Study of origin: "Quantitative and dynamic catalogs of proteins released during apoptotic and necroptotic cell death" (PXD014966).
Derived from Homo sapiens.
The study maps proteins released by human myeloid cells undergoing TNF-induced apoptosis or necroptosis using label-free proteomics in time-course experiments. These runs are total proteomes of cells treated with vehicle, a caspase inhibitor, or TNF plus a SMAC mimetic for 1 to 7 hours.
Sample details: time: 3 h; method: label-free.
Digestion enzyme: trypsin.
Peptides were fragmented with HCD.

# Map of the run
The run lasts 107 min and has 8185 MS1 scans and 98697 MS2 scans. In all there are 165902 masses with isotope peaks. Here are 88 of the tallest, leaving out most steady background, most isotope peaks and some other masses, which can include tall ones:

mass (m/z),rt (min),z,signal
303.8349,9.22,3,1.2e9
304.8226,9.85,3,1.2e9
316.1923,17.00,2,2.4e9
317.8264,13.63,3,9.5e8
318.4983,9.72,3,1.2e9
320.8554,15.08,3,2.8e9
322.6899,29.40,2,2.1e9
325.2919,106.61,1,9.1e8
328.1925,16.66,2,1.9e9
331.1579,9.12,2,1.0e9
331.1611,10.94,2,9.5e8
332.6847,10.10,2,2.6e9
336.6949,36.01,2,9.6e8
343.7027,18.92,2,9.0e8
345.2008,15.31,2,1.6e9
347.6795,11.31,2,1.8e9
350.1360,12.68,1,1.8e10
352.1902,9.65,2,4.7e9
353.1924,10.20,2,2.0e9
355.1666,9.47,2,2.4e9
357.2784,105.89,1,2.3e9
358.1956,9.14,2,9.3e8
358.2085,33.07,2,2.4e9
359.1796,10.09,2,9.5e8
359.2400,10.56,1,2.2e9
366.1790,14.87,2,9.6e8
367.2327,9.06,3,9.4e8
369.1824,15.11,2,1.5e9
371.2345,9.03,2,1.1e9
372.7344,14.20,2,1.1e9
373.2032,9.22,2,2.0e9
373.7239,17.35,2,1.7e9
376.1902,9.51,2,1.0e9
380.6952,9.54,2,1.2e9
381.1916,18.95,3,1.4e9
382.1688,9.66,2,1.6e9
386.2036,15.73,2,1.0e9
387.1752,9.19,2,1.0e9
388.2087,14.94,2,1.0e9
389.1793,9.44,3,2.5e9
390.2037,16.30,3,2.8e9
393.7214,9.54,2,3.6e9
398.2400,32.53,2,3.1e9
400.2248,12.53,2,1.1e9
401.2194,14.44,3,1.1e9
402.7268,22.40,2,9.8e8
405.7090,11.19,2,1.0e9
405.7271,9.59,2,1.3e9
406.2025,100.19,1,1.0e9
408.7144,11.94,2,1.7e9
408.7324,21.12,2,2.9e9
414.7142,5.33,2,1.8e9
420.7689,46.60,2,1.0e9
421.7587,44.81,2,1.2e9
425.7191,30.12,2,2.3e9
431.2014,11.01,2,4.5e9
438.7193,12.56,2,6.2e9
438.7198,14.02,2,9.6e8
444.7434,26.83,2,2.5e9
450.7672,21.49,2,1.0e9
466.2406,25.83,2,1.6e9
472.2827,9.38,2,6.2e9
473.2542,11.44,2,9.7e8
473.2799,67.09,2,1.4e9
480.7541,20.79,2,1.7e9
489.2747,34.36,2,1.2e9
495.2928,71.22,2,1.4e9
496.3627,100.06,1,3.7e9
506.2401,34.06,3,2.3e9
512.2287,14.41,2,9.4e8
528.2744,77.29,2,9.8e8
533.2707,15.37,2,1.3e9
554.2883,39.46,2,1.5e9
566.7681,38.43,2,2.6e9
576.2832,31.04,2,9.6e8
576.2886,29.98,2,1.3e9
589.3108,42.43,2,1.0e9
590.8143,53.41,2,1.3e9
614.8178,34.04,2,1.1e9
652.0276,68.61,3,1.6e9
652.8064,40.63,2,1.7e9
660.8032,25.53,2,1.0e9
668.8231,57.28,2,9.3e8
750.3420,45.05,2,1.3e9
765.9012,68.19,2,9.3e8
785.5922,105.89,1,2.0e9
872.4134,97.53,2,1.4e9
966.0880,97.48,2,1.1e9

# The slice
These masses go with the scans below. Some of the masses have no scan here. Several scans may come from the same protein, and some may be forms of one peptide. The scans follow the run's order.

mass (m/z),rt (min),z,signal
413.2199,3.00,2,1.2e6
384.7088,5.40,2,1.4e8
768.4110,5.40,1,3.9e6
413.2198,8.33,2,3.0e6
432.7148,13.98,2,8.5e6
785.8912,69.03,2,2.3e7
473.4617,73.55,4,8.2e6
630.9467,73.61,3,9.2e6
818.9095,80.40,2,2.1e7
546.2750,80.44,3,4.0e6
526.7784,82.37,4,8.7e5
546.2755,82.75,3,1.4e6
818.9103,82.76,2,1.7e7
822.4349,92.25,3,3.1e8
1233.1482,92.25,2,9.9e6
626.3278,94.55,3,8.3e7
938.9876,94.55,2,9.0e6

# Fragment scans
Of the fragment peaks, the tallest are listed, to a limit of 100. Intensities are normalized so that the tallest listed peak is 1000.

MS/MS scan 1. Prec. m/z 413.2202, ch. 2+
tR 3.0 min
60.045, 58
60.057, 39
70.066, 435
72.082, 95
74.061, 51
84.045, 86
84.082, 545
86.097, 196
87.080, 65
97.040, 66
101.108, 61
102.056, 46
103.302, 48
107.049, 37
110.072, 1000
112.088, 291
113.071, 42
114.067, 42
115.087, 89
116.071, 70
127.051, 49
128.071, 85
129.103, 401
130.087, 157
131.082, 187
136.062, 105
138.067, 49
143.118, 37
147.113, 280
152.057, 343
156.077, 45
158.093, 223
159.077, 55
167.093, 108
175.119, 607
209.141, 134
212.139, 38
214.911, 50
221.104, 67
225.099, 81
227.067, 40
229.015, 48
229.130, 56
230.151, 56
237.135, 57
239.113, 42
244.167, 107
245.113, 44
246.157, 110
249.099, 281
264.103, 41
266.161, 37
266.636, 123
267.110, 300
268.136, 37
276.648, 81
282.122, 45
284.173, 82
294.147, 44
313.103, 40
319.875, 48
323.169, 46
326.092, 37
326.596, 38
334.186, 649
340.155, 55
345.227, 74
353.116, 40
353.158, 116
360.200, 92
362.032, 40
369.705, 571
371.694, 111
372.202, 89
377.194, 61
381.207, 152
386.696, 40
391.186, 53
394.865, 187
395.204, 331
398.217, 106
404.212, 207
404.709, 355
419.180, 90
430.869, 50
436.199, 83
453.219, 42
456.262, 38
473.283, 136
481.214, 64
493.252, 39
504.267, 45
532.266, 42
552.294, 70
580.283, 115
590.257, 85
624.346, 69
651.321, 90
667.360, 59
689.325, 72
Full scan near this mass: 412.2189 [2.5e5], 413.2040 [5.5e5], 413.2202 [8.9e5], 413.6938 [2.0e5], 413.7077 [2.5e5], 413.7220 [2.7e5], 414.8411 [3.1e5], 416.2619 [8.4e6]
ID: SAH[Carbamidomethyl]QVAR (90%)
Matched peaks: y1+ +R 175.119 | y2+ +A 246.157 | y3+ +V 345.227 | y4+ +Q 473.283 | y5+ +H[Carbamidomethyl] 667.360 | y5++ 334.186 | y6++ +A 369.705 | b2+ +SA 159.077 | b3+ +H[Carbamidomethyl] 353.158 | b4+ +Q 481.214 | b5+ +V 580.283 | b6+ +A 651.321 | y1-NH3+ 158.093 | y2-NH3+ 229.130 | y4-NH3+ 456.262 | a1+ 60.045 | a2+ 131.082 | a4+ 453.219 | a5+ 552.294 | precursor-H2O++ 404.212 | precursor-NH3++ 404.709 | internal-AH[Carbamidomethyl]QV 493.252 | imm. V 72.082 | imm. Q-NH3 84.045 | imm. H 110.072 | imm. R-NH3 112.088

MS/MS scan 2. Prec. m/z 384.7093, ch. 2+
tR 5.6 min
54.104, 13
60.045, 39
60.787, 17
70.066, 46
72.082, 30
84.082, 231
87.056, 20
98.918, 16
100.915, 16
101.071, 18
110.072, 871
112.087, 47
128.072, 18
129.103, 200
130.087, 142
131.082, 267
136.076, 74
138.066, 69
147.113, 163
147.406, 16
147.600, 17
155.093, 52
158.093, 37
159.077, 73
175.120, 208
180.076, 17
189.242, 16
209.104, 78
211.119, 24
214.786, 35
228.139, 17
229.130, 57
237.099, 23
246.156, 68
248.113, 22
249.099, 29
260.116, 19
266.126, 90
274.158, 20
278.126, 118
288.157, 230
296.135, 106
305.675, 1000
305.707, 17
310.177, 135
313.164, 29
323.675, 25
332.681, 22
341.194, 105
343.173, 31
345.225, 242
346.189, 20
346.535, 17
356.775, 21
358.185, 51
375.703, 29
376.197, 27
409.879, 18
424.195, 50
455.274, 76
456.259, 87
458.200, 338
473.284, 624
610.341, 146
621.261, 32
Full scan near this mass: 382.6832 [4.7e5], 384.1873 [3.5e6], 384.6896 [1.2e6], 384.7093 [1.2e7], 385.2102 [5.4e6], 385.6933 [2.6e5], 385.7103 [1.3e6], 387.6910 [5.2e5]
Against scan 1, the neutral mass is about 57.02 Da lighter. Shared peaks include scan 1's b2+, y1+, y2+, y3+ and y4+. Shifted by that mass, divided by the ion's charge: that scan's b3+ to 296.135, b4+ to 424.195, y5+ to 610.341, y5++ to 305.675, y6++ to 341.194.
ID: SAHQVAR (99%)
Matched peaks: y1+ +R 175.120 | y2+ +A 246.156 | y3+ +V 345.225 | y4+ +Q 473.284 | y5+ +H 610.341 | y5++ 305.675 | y6++ +A 341.194 | b2+ +SA 159.077 | b3+ +H 296.135 | b4+ +Q 424.195 | y1-NH3+ 158.093 | y2-NH3+ 229.130 | y4-H2O+ 455.274 | y4-NH3+ 456.259 | y6-NH3++ 332.681 | b3-H2O+ 278.126 | a1+ 60.045 | a2+ 131.082 | precursor-H2O++ 375.703 | precursor-NH3++ 376.197 | internal-AH 209.104 | internal-HQ 266.126 | imm. V 72.082 | imm. Q 101.071 | imm. H 110.072 | imm. R-NH3 112.087

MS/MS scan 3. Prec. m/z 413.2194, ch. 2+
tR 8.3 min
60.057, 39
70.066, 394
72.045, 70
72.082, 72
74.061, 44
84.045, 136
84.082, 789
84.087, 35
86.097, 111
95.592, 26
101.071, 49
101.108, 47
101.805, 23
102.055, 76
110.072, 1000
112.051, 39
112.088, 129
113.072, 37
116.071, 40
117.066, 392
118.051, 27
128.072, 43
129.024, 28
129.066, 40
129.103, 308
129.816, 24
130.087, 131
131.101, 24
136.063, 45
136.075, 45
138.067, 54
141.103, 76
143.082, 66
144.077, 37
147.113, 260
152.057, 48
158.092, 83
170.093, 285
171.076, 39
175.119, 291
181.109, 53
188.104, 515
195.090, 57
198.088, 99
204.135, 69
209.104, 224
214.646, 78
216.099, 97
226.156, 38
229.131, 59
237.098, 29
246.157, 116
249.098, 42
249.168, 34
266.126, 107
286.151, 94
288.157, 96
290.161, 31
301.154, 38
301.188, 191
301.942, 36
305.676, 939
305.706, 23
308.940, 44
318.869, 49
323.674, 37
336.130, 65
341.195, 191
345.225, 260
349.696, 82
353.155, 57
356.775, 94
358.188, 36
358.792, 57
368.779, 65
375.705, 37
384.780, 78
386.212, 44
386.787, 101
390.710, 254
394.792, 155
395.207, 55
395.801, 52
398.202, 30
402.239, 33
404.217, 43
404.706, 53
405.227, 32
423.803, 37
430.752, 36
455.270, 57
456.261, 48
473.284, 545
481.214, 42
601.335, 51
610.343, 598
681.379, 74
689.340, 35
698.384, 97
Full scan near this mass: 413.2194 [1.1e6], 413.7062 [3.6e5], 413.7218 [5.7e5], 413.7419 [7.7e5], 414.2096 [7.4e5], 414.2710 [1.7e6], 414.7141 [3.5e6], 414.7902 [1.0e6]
The same precursor as scan 1, but 5 min later. A modification may sit on another residue here, which would move the fragments between the two sites. Recurring here: that scan's b3+, b4+, y1+, y2+, y3+ and y4+.
ID: [Carbamidomethyl]-SAHQVAR (85%); other (15%)
Matched peaks: y1+ +R 175.119 | y2+ +A 246.157 | y3+ +V 345.225 | y4+ +Q 473.284 | y5+ +H 610.343 | y5++ 305.676 | y6+ +A 681.379 | y6++ 341.195 | b2+ +[Carbamidomethyl]-SA 216.099 | b3+ +H 353.155 | b4+ +Q 481.214 | y1-NH3+ 158.092 | y2-NH3+ 229.131 | y4-NH3+ 456.261 | b2-H2O+ 198.088 | a1+ 117.066 | a2+ 188.104 | precursor-H2O++ 404.217 | precursor-NH3++ 404.706 | internal-AH-CO 181.109 | internal-AH 209.104 | internal-HQ 266.126 | imm. V 72.082 | imm. Q-NH3 84.045 | imm. Q 101.071 | imm. H 110.072 | imm. R-NH3 112.088

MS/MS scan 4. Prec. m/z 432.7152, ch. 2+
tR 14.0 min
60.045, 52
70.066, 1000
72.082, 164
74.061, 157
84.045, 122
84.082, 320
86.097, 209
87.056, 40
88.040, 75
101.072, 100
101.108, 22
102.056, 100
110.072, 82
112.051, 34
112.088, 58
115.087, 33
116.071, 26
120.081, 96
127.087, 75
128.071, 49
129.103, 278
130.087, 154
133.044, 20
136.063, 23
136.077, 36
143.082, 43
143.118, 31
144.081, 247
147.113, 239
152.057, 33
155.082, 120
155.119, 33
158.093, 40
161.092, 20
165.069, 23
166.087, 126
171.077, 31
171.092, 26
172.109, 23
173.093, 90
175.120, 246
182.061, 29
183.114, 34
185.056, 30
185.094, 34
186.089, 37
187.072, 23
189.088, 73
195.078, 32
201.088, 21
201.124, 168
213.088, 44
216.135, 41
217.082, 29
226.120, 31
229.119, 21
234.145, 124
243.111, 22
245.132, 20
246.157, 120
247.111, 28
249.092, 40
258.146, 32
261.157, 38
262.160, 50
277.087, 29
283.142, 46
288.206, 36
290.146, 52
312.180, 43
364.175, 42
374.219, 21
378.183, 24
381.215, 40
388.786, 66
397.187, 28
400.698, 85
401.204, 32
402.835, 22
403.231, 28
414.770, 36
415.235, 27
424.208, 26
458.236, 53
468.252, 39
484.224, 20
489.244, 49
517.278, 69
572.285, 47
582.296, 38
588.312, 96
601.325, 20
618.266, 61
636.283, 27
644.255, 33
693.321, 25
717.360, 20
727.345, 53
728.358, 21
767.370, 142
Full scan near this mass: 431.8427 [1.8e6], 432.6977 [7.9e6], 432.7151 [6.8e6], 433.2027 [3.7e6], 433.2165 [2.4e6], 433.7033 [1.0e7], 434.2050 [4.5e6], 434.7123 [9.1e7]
ID: PGQNSFSK (99%)
Matched peaks: y1+ +K 147.113 | y2+ +S 234.145 | y3+ +F 381.215 | y4+ +S 468.252 | y5+ +N 582.296 | y7+ +GQ 767.370 | b2+ +PG 155.082 | b3+ +Q 283.142 | b4+ +N 397.187 | b5+ +S 484.224 | y1-H2O+ 129.103 | y1-NH3+ 130.087 | y2-H2O+ 216.135 | y6-NH3+ 693.321 | a2+ 127.087 | precursor-NH3++ 424.208 | imm. S 60.045 | imm. P 70.066 | imm. Q-NH3 84.045 | imm. K-NH3 84.082 | imm. N 87.056 | imm. Q 101.072 | imm. K 101.108 | imm. F 120.081

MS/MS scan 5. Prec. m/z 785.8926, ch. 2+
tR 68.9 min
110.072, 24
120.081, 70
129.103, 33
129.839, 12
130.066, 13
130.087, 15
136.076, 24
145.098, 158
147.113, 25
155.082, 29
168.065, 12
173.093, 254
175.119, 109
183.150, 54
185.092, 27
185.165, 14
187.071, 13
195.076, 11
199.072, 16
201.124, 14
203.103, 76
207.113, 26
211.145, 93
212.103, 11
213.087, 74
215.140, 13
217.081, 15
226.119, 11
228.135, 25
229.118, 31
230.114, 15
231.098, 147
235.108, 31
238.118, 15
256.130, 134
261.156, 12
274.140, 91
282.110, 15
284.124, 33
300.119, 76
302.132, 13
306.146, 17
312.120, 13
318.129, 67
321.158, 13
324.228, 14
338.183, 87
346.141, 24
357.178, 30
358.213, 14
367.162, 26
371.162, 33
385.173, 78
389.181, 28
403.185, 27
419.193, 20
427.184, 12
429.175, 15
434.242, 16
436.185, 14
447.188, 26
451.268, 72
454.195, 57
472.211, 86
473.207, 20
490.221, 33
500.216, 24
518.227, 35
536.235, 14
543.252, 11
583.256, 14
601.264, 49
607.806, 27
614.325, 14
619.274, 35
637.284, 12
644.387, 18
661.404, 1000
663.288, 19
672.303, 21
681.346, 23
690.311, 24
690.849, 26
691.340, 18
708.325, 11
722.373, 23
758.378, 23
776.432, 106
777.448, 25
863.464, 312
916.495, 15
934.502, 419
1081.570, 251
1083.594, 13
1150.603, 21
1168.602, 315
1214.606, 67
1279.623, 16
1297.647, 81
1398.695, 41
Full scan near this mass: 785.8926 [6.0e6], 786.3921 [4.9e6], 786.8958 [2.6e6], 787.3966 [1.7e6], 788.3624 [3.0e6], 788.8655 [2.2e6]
ID: TATESFASDPILYR (99%)
Matched peaks: y1+ +R 175.119 | y2+ +Y 338.183 | y3+ +L 451.268 | y5+ +PI 661.404 | y6+ +D 776.432 | y7+ +S 863.464 | y8+ +A 934.502 | y9+ +F 1081.570 | y10+ +S 1168.602 | y11+ +E 1297.647 | y12+ +T 1398.695 | b2+ +TA 173.093 | b3+ +T 274.140 | b4+ +E 403.185 | b6+ +SF 637.284 | b7+ +A 708.325 | y2-NH3+ 321.158 | y3-NH3+ 434.242 | y8-H2O+ 916.495 | y10-H2O+ 1150.603 | y12-H2O++ 690.849 | y12-NH3++ 691.340 | b2-H2O+ 155.082 | b3-H2O+ 256.130 | b4-H2O+ 385.173 | b6-H2O+ 619.274 | b7-H2O+ 690.311 | a2+ 145.098 | internal-PI-CO 183.150 | internal-DP-CO 185.092 | internal-ES-H2O 199.072 | internal-TE-CO 203.103 | internal-SF-CO 207.113 | internal-PI 211.145 | internal-DP 213.087 | internal-ES 217.081 | internal-TE 231.098 | internal-SF 235.108 | internal-SDP-H2O 282.110 | internal-SDP 300.119 | internal-SFA 306.146 | internal-TES 318.129 | internal-PIL 324.228 | imm. F 120.081 | imm. Y 136.076

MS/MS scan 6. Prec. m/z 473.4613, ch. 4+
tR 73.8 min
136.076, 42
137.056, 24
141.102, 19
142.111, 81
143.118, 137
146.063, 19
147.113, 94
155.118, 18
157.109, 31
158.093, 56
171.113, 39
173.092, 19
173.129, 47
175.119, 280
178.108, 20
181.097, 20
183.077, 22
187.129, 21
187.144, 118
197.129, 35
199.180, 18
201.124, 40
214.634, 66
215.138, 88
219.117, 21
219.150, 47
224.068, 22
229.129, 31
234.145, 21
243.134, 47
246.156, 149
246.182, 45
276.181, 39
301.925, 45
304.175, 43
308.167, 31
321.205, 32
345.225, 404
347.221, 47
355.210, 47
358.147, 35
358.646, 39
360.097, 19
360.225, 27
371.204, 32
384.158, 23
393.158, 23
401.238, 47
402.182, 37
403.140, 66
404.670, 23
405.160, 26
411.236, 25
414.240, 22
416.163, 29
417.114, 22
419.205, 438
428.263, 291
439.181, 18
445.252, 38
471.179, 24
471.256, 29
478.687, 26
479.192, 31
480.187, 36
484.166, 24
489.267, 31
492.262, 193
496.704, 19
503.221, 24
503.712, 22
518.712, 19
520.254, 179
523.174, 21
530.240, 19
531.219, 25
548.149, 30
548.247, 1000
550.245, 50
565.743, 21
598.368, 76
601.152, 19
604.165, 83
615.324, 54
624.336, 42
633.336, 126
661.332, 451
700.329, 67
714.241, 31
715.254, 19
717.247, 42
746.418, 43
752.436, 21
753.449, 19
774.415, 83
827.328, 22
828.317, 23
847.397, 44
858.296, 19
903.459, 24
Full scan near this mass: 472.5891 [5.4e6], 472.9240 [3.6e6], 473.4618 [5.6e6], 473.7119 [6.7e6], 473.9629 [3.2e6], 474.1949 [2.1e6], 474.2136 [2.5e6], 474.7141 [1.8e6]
ID: RFDEILEASDGIM[Oxidation]VAR + an iron(III) ion in place of three protons (+52.911 Da) (site open) (90%)
Matched peaks: y1+ +R 175.119 | y2+ +A 246.156 | y3+ +V 345.225 | y4+ +M[Oxidation] 492.262 | b2+ +RF 304.175 | b3+ +D 419.205 | b4+ +E[Cation:Fe] 601.152 | b5+ +I 714.241 | b6+ +L 827.328 | b7++ +E 478.687 | y1-H2O+ 157.109 | y1-NH3+ 158.093 | y2-NH3+ 229.129 | y4-CH4SO+ 428.263 | y6-CH4SO+ 598.368 | y8-NH3+ 847.397 | b3-NH3+ 402.182 | b6-H2O++ 405.160 | a2+ 276.181

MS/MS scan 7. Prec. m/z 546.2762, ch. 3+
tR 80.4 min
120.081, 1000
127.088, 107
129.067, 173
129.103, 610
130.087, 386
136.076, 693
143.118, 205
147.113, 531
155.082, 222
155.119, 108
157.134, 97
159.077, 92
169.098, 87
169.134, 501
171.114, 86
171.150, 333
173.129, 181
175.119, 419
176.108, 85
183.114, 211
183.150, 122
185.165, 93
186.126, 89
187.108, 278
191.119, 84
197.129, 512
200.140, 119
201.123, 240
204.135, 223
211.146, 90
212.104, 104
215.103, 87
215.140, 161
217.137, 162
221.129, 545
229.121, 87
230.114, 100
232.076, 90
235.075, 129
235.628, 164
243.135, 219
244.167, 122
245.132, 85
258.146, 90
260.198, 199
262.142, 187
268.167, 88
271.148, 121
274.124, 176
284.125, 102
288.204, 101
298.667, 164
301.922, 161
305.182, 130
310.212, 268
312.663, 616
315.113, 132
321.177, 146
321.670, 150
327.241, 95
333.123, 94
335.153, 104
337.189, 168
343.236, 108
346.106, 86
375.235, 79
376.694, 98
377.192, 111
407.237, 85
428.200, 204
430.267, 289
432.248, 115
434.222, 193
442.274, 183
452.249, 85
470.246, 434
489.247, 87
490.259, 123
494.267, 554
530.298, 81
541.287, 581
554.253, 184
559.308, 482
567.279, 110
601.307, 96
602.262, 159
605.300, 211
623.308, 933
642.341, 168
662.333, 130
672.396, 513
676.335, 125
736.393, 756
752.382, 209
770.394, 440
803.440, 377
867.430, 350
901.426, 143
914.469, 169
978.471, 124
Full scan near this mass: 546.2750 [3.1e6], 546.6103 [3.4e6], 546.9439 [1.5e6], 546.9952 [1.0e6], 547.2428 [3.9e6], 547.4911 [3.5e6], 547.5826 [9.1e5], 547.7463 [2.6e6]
ID: PVIC[Carbamidomethyl]ATQMLESM[Oxidation]IK (99%)
Matched peaks: y1+ +K 147.113 | y2+ +I 260.198 | y3+ +M[Oxidation] 407.237 | y4+ +S 494.267 | y5+ +E 623.308 | y6+ +L 736.393 | y7+ +M 867.430 | y7++ 434.222 | b2+ +PV 197.129 | b3+ +I 310.212 | b4+ +C[Carbamidomethyl] 470.246 | b5+ +A 541.287 | b7+ +TQ 770.394 | b8+ +M 901.426 | y1-H2O+ 129.103 | y1-NH3+ 130.087 | y3-CH4SO+ 343.236 | y4-CH4SO+ 430.267 | y5-CH4SO+ 559.308 | y5-H2O+ 605.300 | y6-CH4SO+ 672.396 | y7-CH4SO+ 803.440 | y8-NH3+ 978.471 | y8-H2O++ 489.247 | b7-H2O+ 752.382 | a2+ 169.134 | internal-C[Carbamidomethyl]AT-H2O 315.113 | internal-C[Carbamidomethyl]AT 333.123

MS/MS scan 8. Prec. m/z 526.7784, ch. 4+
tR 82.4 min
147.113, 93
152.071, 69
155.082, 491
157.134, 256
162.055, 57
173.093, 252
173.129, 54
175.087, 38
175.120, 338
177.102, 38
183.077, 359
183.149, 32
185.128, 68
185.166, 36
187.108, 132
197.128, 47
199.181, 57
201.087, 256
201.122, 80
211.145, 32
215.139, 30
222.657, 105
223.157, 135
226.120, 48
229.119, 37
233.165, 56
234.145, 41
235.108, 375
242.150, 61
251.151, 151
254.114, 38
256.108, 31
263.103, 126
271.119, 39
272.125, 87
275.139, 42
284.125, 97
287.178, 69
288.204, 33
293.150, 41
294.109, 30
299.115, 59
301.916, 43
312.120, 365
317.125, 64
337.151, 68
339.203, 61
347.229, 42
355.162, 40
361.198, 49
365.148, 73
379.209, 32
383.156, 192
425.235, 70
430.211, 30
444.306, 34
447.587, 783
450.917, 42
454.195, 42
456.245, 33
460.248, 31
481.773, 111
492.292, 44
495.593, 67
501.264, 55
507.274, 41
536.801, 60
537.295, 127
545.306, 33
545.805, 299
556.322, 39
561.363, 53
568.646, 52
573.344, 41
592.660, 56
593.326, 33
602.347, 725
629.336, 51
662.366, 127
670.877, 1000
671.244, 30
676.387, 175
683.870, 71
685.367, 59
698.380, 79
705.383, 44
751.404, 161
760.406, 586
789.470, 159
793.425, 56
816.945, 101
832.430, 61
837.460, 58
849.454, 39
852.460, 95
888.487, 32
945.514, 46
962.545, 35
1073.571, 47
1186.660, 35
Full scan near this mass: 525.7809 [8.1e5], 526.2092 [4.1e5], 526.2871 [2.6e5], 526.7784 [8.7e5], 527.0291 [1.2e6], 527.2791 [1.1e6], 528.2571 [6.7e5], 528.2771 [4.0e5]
ID: unidentified

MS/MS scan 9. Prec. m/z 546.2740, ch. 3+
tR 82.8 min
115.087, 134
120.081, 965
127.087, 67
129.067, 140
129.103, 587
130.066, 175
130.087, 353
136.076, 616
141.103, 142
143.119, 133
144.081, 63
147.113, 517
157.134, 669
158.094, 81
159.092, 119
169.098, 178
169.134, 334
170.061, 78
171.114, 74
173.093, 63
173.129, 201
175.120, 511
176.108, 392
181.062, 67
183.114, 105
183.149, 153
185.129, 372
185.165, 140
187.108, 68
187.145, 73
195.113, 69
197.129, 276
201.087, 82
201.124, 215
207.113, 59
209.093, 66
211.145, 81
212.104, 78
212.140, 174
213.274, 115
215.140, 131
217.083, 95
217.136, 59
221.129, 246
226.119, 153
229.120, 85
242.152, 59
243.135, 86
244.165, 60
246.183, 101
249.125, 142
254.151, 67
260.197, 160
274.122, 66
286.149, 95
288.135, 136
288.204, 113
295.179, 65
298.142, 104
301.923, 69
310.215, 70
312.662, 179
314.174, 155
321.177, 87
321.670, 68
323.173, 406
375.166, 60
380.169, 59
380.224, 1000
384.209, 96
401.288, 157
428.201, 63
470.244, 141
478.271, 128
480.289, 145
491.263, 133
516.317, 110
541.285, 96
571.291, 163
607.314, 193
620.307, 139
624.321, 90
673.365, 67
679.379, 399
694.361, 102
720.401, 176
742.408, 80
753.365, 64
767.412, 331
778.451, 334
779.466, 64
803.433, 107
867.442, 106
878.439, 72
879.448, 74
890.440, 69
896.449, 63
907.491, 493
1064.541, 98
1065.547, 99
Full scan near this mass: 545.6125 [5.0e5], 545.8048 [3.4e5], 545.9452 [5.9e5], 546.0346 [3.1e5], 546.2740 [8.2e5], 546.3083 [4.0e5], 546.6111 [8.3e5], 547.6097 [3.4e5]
Same precursor as scan 7, but 2 min later. A modification may sit on another residue here, which would move the fragments between the two sites. Shared peaks include scan 7's b2+, b3+, b4+, b5+, y1+, y2+ and y7+.
ID: PVIC[Carbamidomethyl]ATQM[Oxidation]LESMIK (99%)
Matched peaks: y1+ +K 147.113 | y2+ +I 260.197 | y4+ +SM 478.271 | y5+ +E 607.314 | y6+ +L 720.401 | y7+ +M[Oxidation] 867.442 | b2+ +PV 197.129 | b3+ +I 310.215 | b4+ +C[Carbamidomethyl] 470.244 | b5+ +A 541.285 | y1-H2O+ 129.103 | y1-NH3+ 130.087 | y7-CH4SO+ 803.433 | b6-H2O+ 624.321 | b7-NH3+ 753.365 | a2+ 169.134

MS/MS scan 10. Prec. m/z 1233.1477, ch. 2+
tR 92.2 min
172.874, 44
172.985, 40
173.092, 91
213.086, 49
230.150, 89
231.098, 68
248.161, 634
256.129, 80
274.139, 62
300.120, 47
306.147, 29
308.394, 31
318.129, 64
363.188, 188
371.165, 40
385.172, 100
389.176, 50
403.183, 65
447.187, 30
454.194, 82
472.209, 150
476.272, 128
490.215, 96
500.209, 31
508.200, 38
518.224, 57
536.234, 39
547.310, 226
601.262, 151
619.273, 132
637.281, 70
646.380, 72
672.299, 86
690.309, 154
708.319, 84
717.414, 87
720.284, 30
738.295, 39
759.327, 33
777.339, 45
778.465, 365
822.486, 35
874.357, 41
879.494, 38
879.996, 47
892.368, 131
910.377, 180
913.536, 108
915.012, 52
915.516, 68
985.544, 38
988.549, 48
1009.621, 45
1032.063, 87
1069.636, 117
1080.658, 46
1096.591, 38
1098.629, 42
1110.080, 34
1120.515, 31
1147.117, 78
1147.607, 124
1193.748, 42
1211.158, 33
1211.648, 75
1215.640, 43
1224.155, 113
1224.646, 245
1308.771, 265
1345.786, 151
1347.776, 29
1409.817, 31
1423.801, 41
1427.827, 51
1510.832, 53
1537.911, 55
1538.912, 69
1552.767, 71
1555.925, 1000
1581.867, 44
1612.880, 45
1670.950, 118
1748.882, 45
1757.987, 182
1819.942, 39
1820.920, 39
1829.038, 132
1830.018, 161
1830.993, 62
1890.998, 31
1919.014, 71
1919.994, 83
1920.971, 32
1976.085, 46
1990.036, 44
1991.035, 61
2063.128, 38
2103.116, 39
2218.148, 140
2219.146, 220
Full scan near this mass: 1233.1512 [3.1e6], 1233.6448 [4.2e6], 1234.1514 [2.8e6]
Against scan 5, the neutral mass is about 894.51 Da heavier. Shared peaks include that scan's b2+, b3+, b4+, b6+ and b7+. Moved by the same mass: scan 5's y1+ to 1069.636 (y10+ here), y3+ to 1345.786 (y12+ here), y5+ to 1555.925 (y14+ here), y6+ to 1670.950 (y15+ here), y7+ to 1757.987 (y16+ here).
ID: TATESFASDPILYRPVAVALDTK (99%)
Matched peaks: y2+ +TK 248.161 | y3+ +D 363.188 | y4+ +L 476.272 | y5+ +A 547.310 | y6+ +V 646.380 | y7+ +A 717.414 | y9+ +PV 913.536 | y10+ +R 1069.636 | y12+ +LY 1345.786 | y14+ +PI 1555.925 | y14++ 778.465 | y15+ +D 1670.950 | y16+ +S 1757.987 | y16++ 879.494 | y17+ +A 1829.038 | y17++ 915.012 | y18+ +F 1976.085 | y18++ 988.549 | y19+ +S 2063.128 | y19++ 1032.063 | y20++ +E 1096.591 | y21++ +T 1147.117 | b2+ +TA 173.092 | b3+ +T 274.139 | b4+ +E 403.183 | b5+ +S 490.215 | b6+ +F 637.281 | b7+ +A 708.319 | b9+ +SD 910.377 | b11+ +PI 1120.515 | b14+ +LYR 1552.767 | b16+ +PV 1748.882 | b17+ +A 1819.942 | b18+ +V 1919.014 | b19+ +A 1990.036 | b20+ +L 2103.116 | b21+ +D 2218.148 | y2-H2O+ 230.150 | y14-H2O+ 1537.911 | y14-NH3+ 1538.912 | b3-H2O+ 256.129 | b4-H2O+ 385.172 | b5-H2O+ 472.209 | b6-H2O+ 619.273 | b7-H2O+ 690.309 | b8-H2O+ 777.339 | b9-H2O+ 892.368 | a18+ 1890.998 | precursor-H2O++ 1224.155 | precursor-NH3++ 1224.646 | internal-DP 213.086 | internal-TE 231.098 | internal-SDP 300.120 | internal-SFA 306.147 | internal-TES 318.129 | y16++ isotope 879.996 | y17++ isotope 915.516 | b19+ isotope 1991.035 | b21+ isotope 2219.146

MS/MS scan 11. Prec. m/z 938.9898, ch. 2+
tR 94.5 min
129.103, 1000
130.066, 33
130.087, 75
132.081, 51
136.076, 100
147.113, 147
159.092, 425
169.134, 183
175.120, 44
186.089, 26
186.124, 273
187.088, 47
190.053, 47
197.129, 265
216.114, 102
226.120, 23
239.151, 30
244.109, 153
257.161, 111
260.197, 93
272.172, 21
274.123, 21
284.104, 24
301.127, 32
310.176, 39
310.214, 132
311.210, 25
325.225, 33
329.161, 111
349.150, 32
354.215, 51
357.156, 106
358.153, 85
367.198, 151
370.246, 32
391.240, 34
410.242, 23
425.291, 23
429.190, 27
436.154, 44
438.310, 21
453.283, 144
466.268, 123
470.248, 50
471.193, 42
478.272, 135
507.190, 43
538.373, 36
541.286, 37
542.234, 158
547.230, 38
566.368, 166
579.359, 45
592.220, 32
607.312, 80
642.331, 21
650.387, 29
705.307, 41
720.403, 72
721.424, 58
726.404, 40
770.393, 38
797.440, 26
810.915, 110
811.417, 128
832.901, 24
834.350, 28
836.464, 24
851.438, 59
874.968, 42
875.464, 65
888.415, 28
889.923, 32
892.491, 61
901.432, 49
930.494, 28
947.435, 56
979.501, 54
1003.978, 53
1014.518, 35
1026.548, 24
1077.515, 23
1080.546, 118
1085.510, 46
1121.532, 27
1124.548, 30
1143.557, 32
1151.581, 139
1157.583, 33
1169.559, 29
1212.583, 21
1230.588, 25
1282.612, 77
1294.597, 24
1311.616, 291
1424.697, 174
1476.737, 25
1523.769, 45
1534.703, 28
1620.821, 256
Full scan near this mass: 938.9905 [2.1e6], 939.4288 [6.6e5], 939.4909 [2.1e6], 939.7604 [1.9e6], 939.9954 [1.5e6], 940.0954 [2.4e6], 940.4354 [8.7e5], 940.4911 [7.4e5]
Compared with scan 9, the neutral mass is about 240.16 Da heavier. The peaks in common include that scan's y1+, y2+, y4+, y5+ and y6+.
ID: AGKPVIC[Carbamidomethyl]ATQMLESMIK (99%)
Matched peaks: y1+ +K 147.113 | y2+ +I 260.197 | y3+ +M 391.240 | y4+ +S 478.272 | y5+ +E 607.312 | y6+ +L 720.403 | y7+ +M 851.438 | y8+ +Q 979.501 | y9+ +T 1080.546 | y10+ +A 1151.581 | y11+ +C[Carbamidomethyl] 1311.616 | y12+ +I 1424.697 | y13+ +V 1523.769 | y14+ +P 1620.821 | y14++ 810.915 | y15++ +K 874.968 | b3+ +AGK 257.161 | b4+ +P 354.215 | b5+ +V 453.283 | b6+ +I 566.368 | b7+ +C[Carbamidomethyl] 726.404 | b8+ +A 797.440 | b10+ +TQ 1026.548 | b11+ +M 1157.583 | y1-H2O+ 129.103 | y1-NH3+ 130.087 | y11-NH3+ 1294.597 | b3-H2O+ 239.151 | a5+ 425.291 | a6+ 538.373 | internal-PVI 310.214 | internal-KPV 325.225 | internal-KPVI 438.310 | internal-PVIC[Carbamidomethyl] 470.248 | internal-PVIC[Carbamidomethyl]AT 642.331 | y14++ isotope 811.417 | y15++ isotope 875.464

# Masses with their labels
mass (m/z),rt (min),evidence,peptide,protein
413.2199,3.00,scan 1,SAH[Carbamidomethyl]QVAR,PKM
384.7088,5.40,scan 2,SAHQVAR,PKM
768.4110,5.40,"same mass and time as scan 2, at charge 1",SAHQVAR,PKM
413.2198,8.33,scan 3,[Carbamidomethyl]-SAHQVAR,PKM
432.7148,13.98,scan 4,PGQNSFSK,WDHD1
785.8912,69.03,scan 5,TATESFASDPILYR,PKM
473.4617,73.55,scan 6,RFDEILEASDGIM[Oxidation]VAR with an iron(III) ion in place of three protons (+52.911 Da) (unlocalised),PKM
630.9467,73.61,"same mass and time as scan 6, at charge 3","RFDEILEASDGIM[Oxidation]VAR plus an iron(III) ion in place of three protons (+52.911 Da), site not determined",PKM
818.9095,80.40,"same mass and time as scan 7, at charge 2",PVIC[Carbamidomethyl]ATQMLESM[Oxidation]IK,PKM
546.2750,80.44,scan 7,PVIC[Carbamidomethyl]ATQMLESM[Oxidation]IK,PKM
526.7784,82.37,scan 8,unknown,-
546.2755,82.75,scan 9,PVIC[Carbamidomethyl]ATQM[Oxidation]LESMIK,PKM
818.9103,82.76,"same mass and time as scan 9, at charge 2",PVIC[Carbamidomethyl]ATQM[Oxidation]LESMIK,PKM
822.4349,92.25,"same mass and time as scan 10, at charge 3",TATESFASDPILYRPVAVALDTK,PKM
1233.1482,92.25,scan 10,TATESFASDPILYRPVAVALDTK,PKM
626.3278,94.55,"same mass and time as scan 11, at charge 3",AGKPVIC[Carbamidomethyl]ATQMLESMIK,PKM
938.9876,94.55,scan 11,AGKPVIC[Carbamidomethyl]ATQMLESMIK,PKM

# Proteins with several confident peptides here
- Scans 1, 2, 3, 5, 6, 7, 9, 10 and 11: 6 peptides of Pyruvate kinase PKM (PKM, P14618). These scans cover residues 93-115, 279-294, 320-336 and 437-443 of its 531 residues.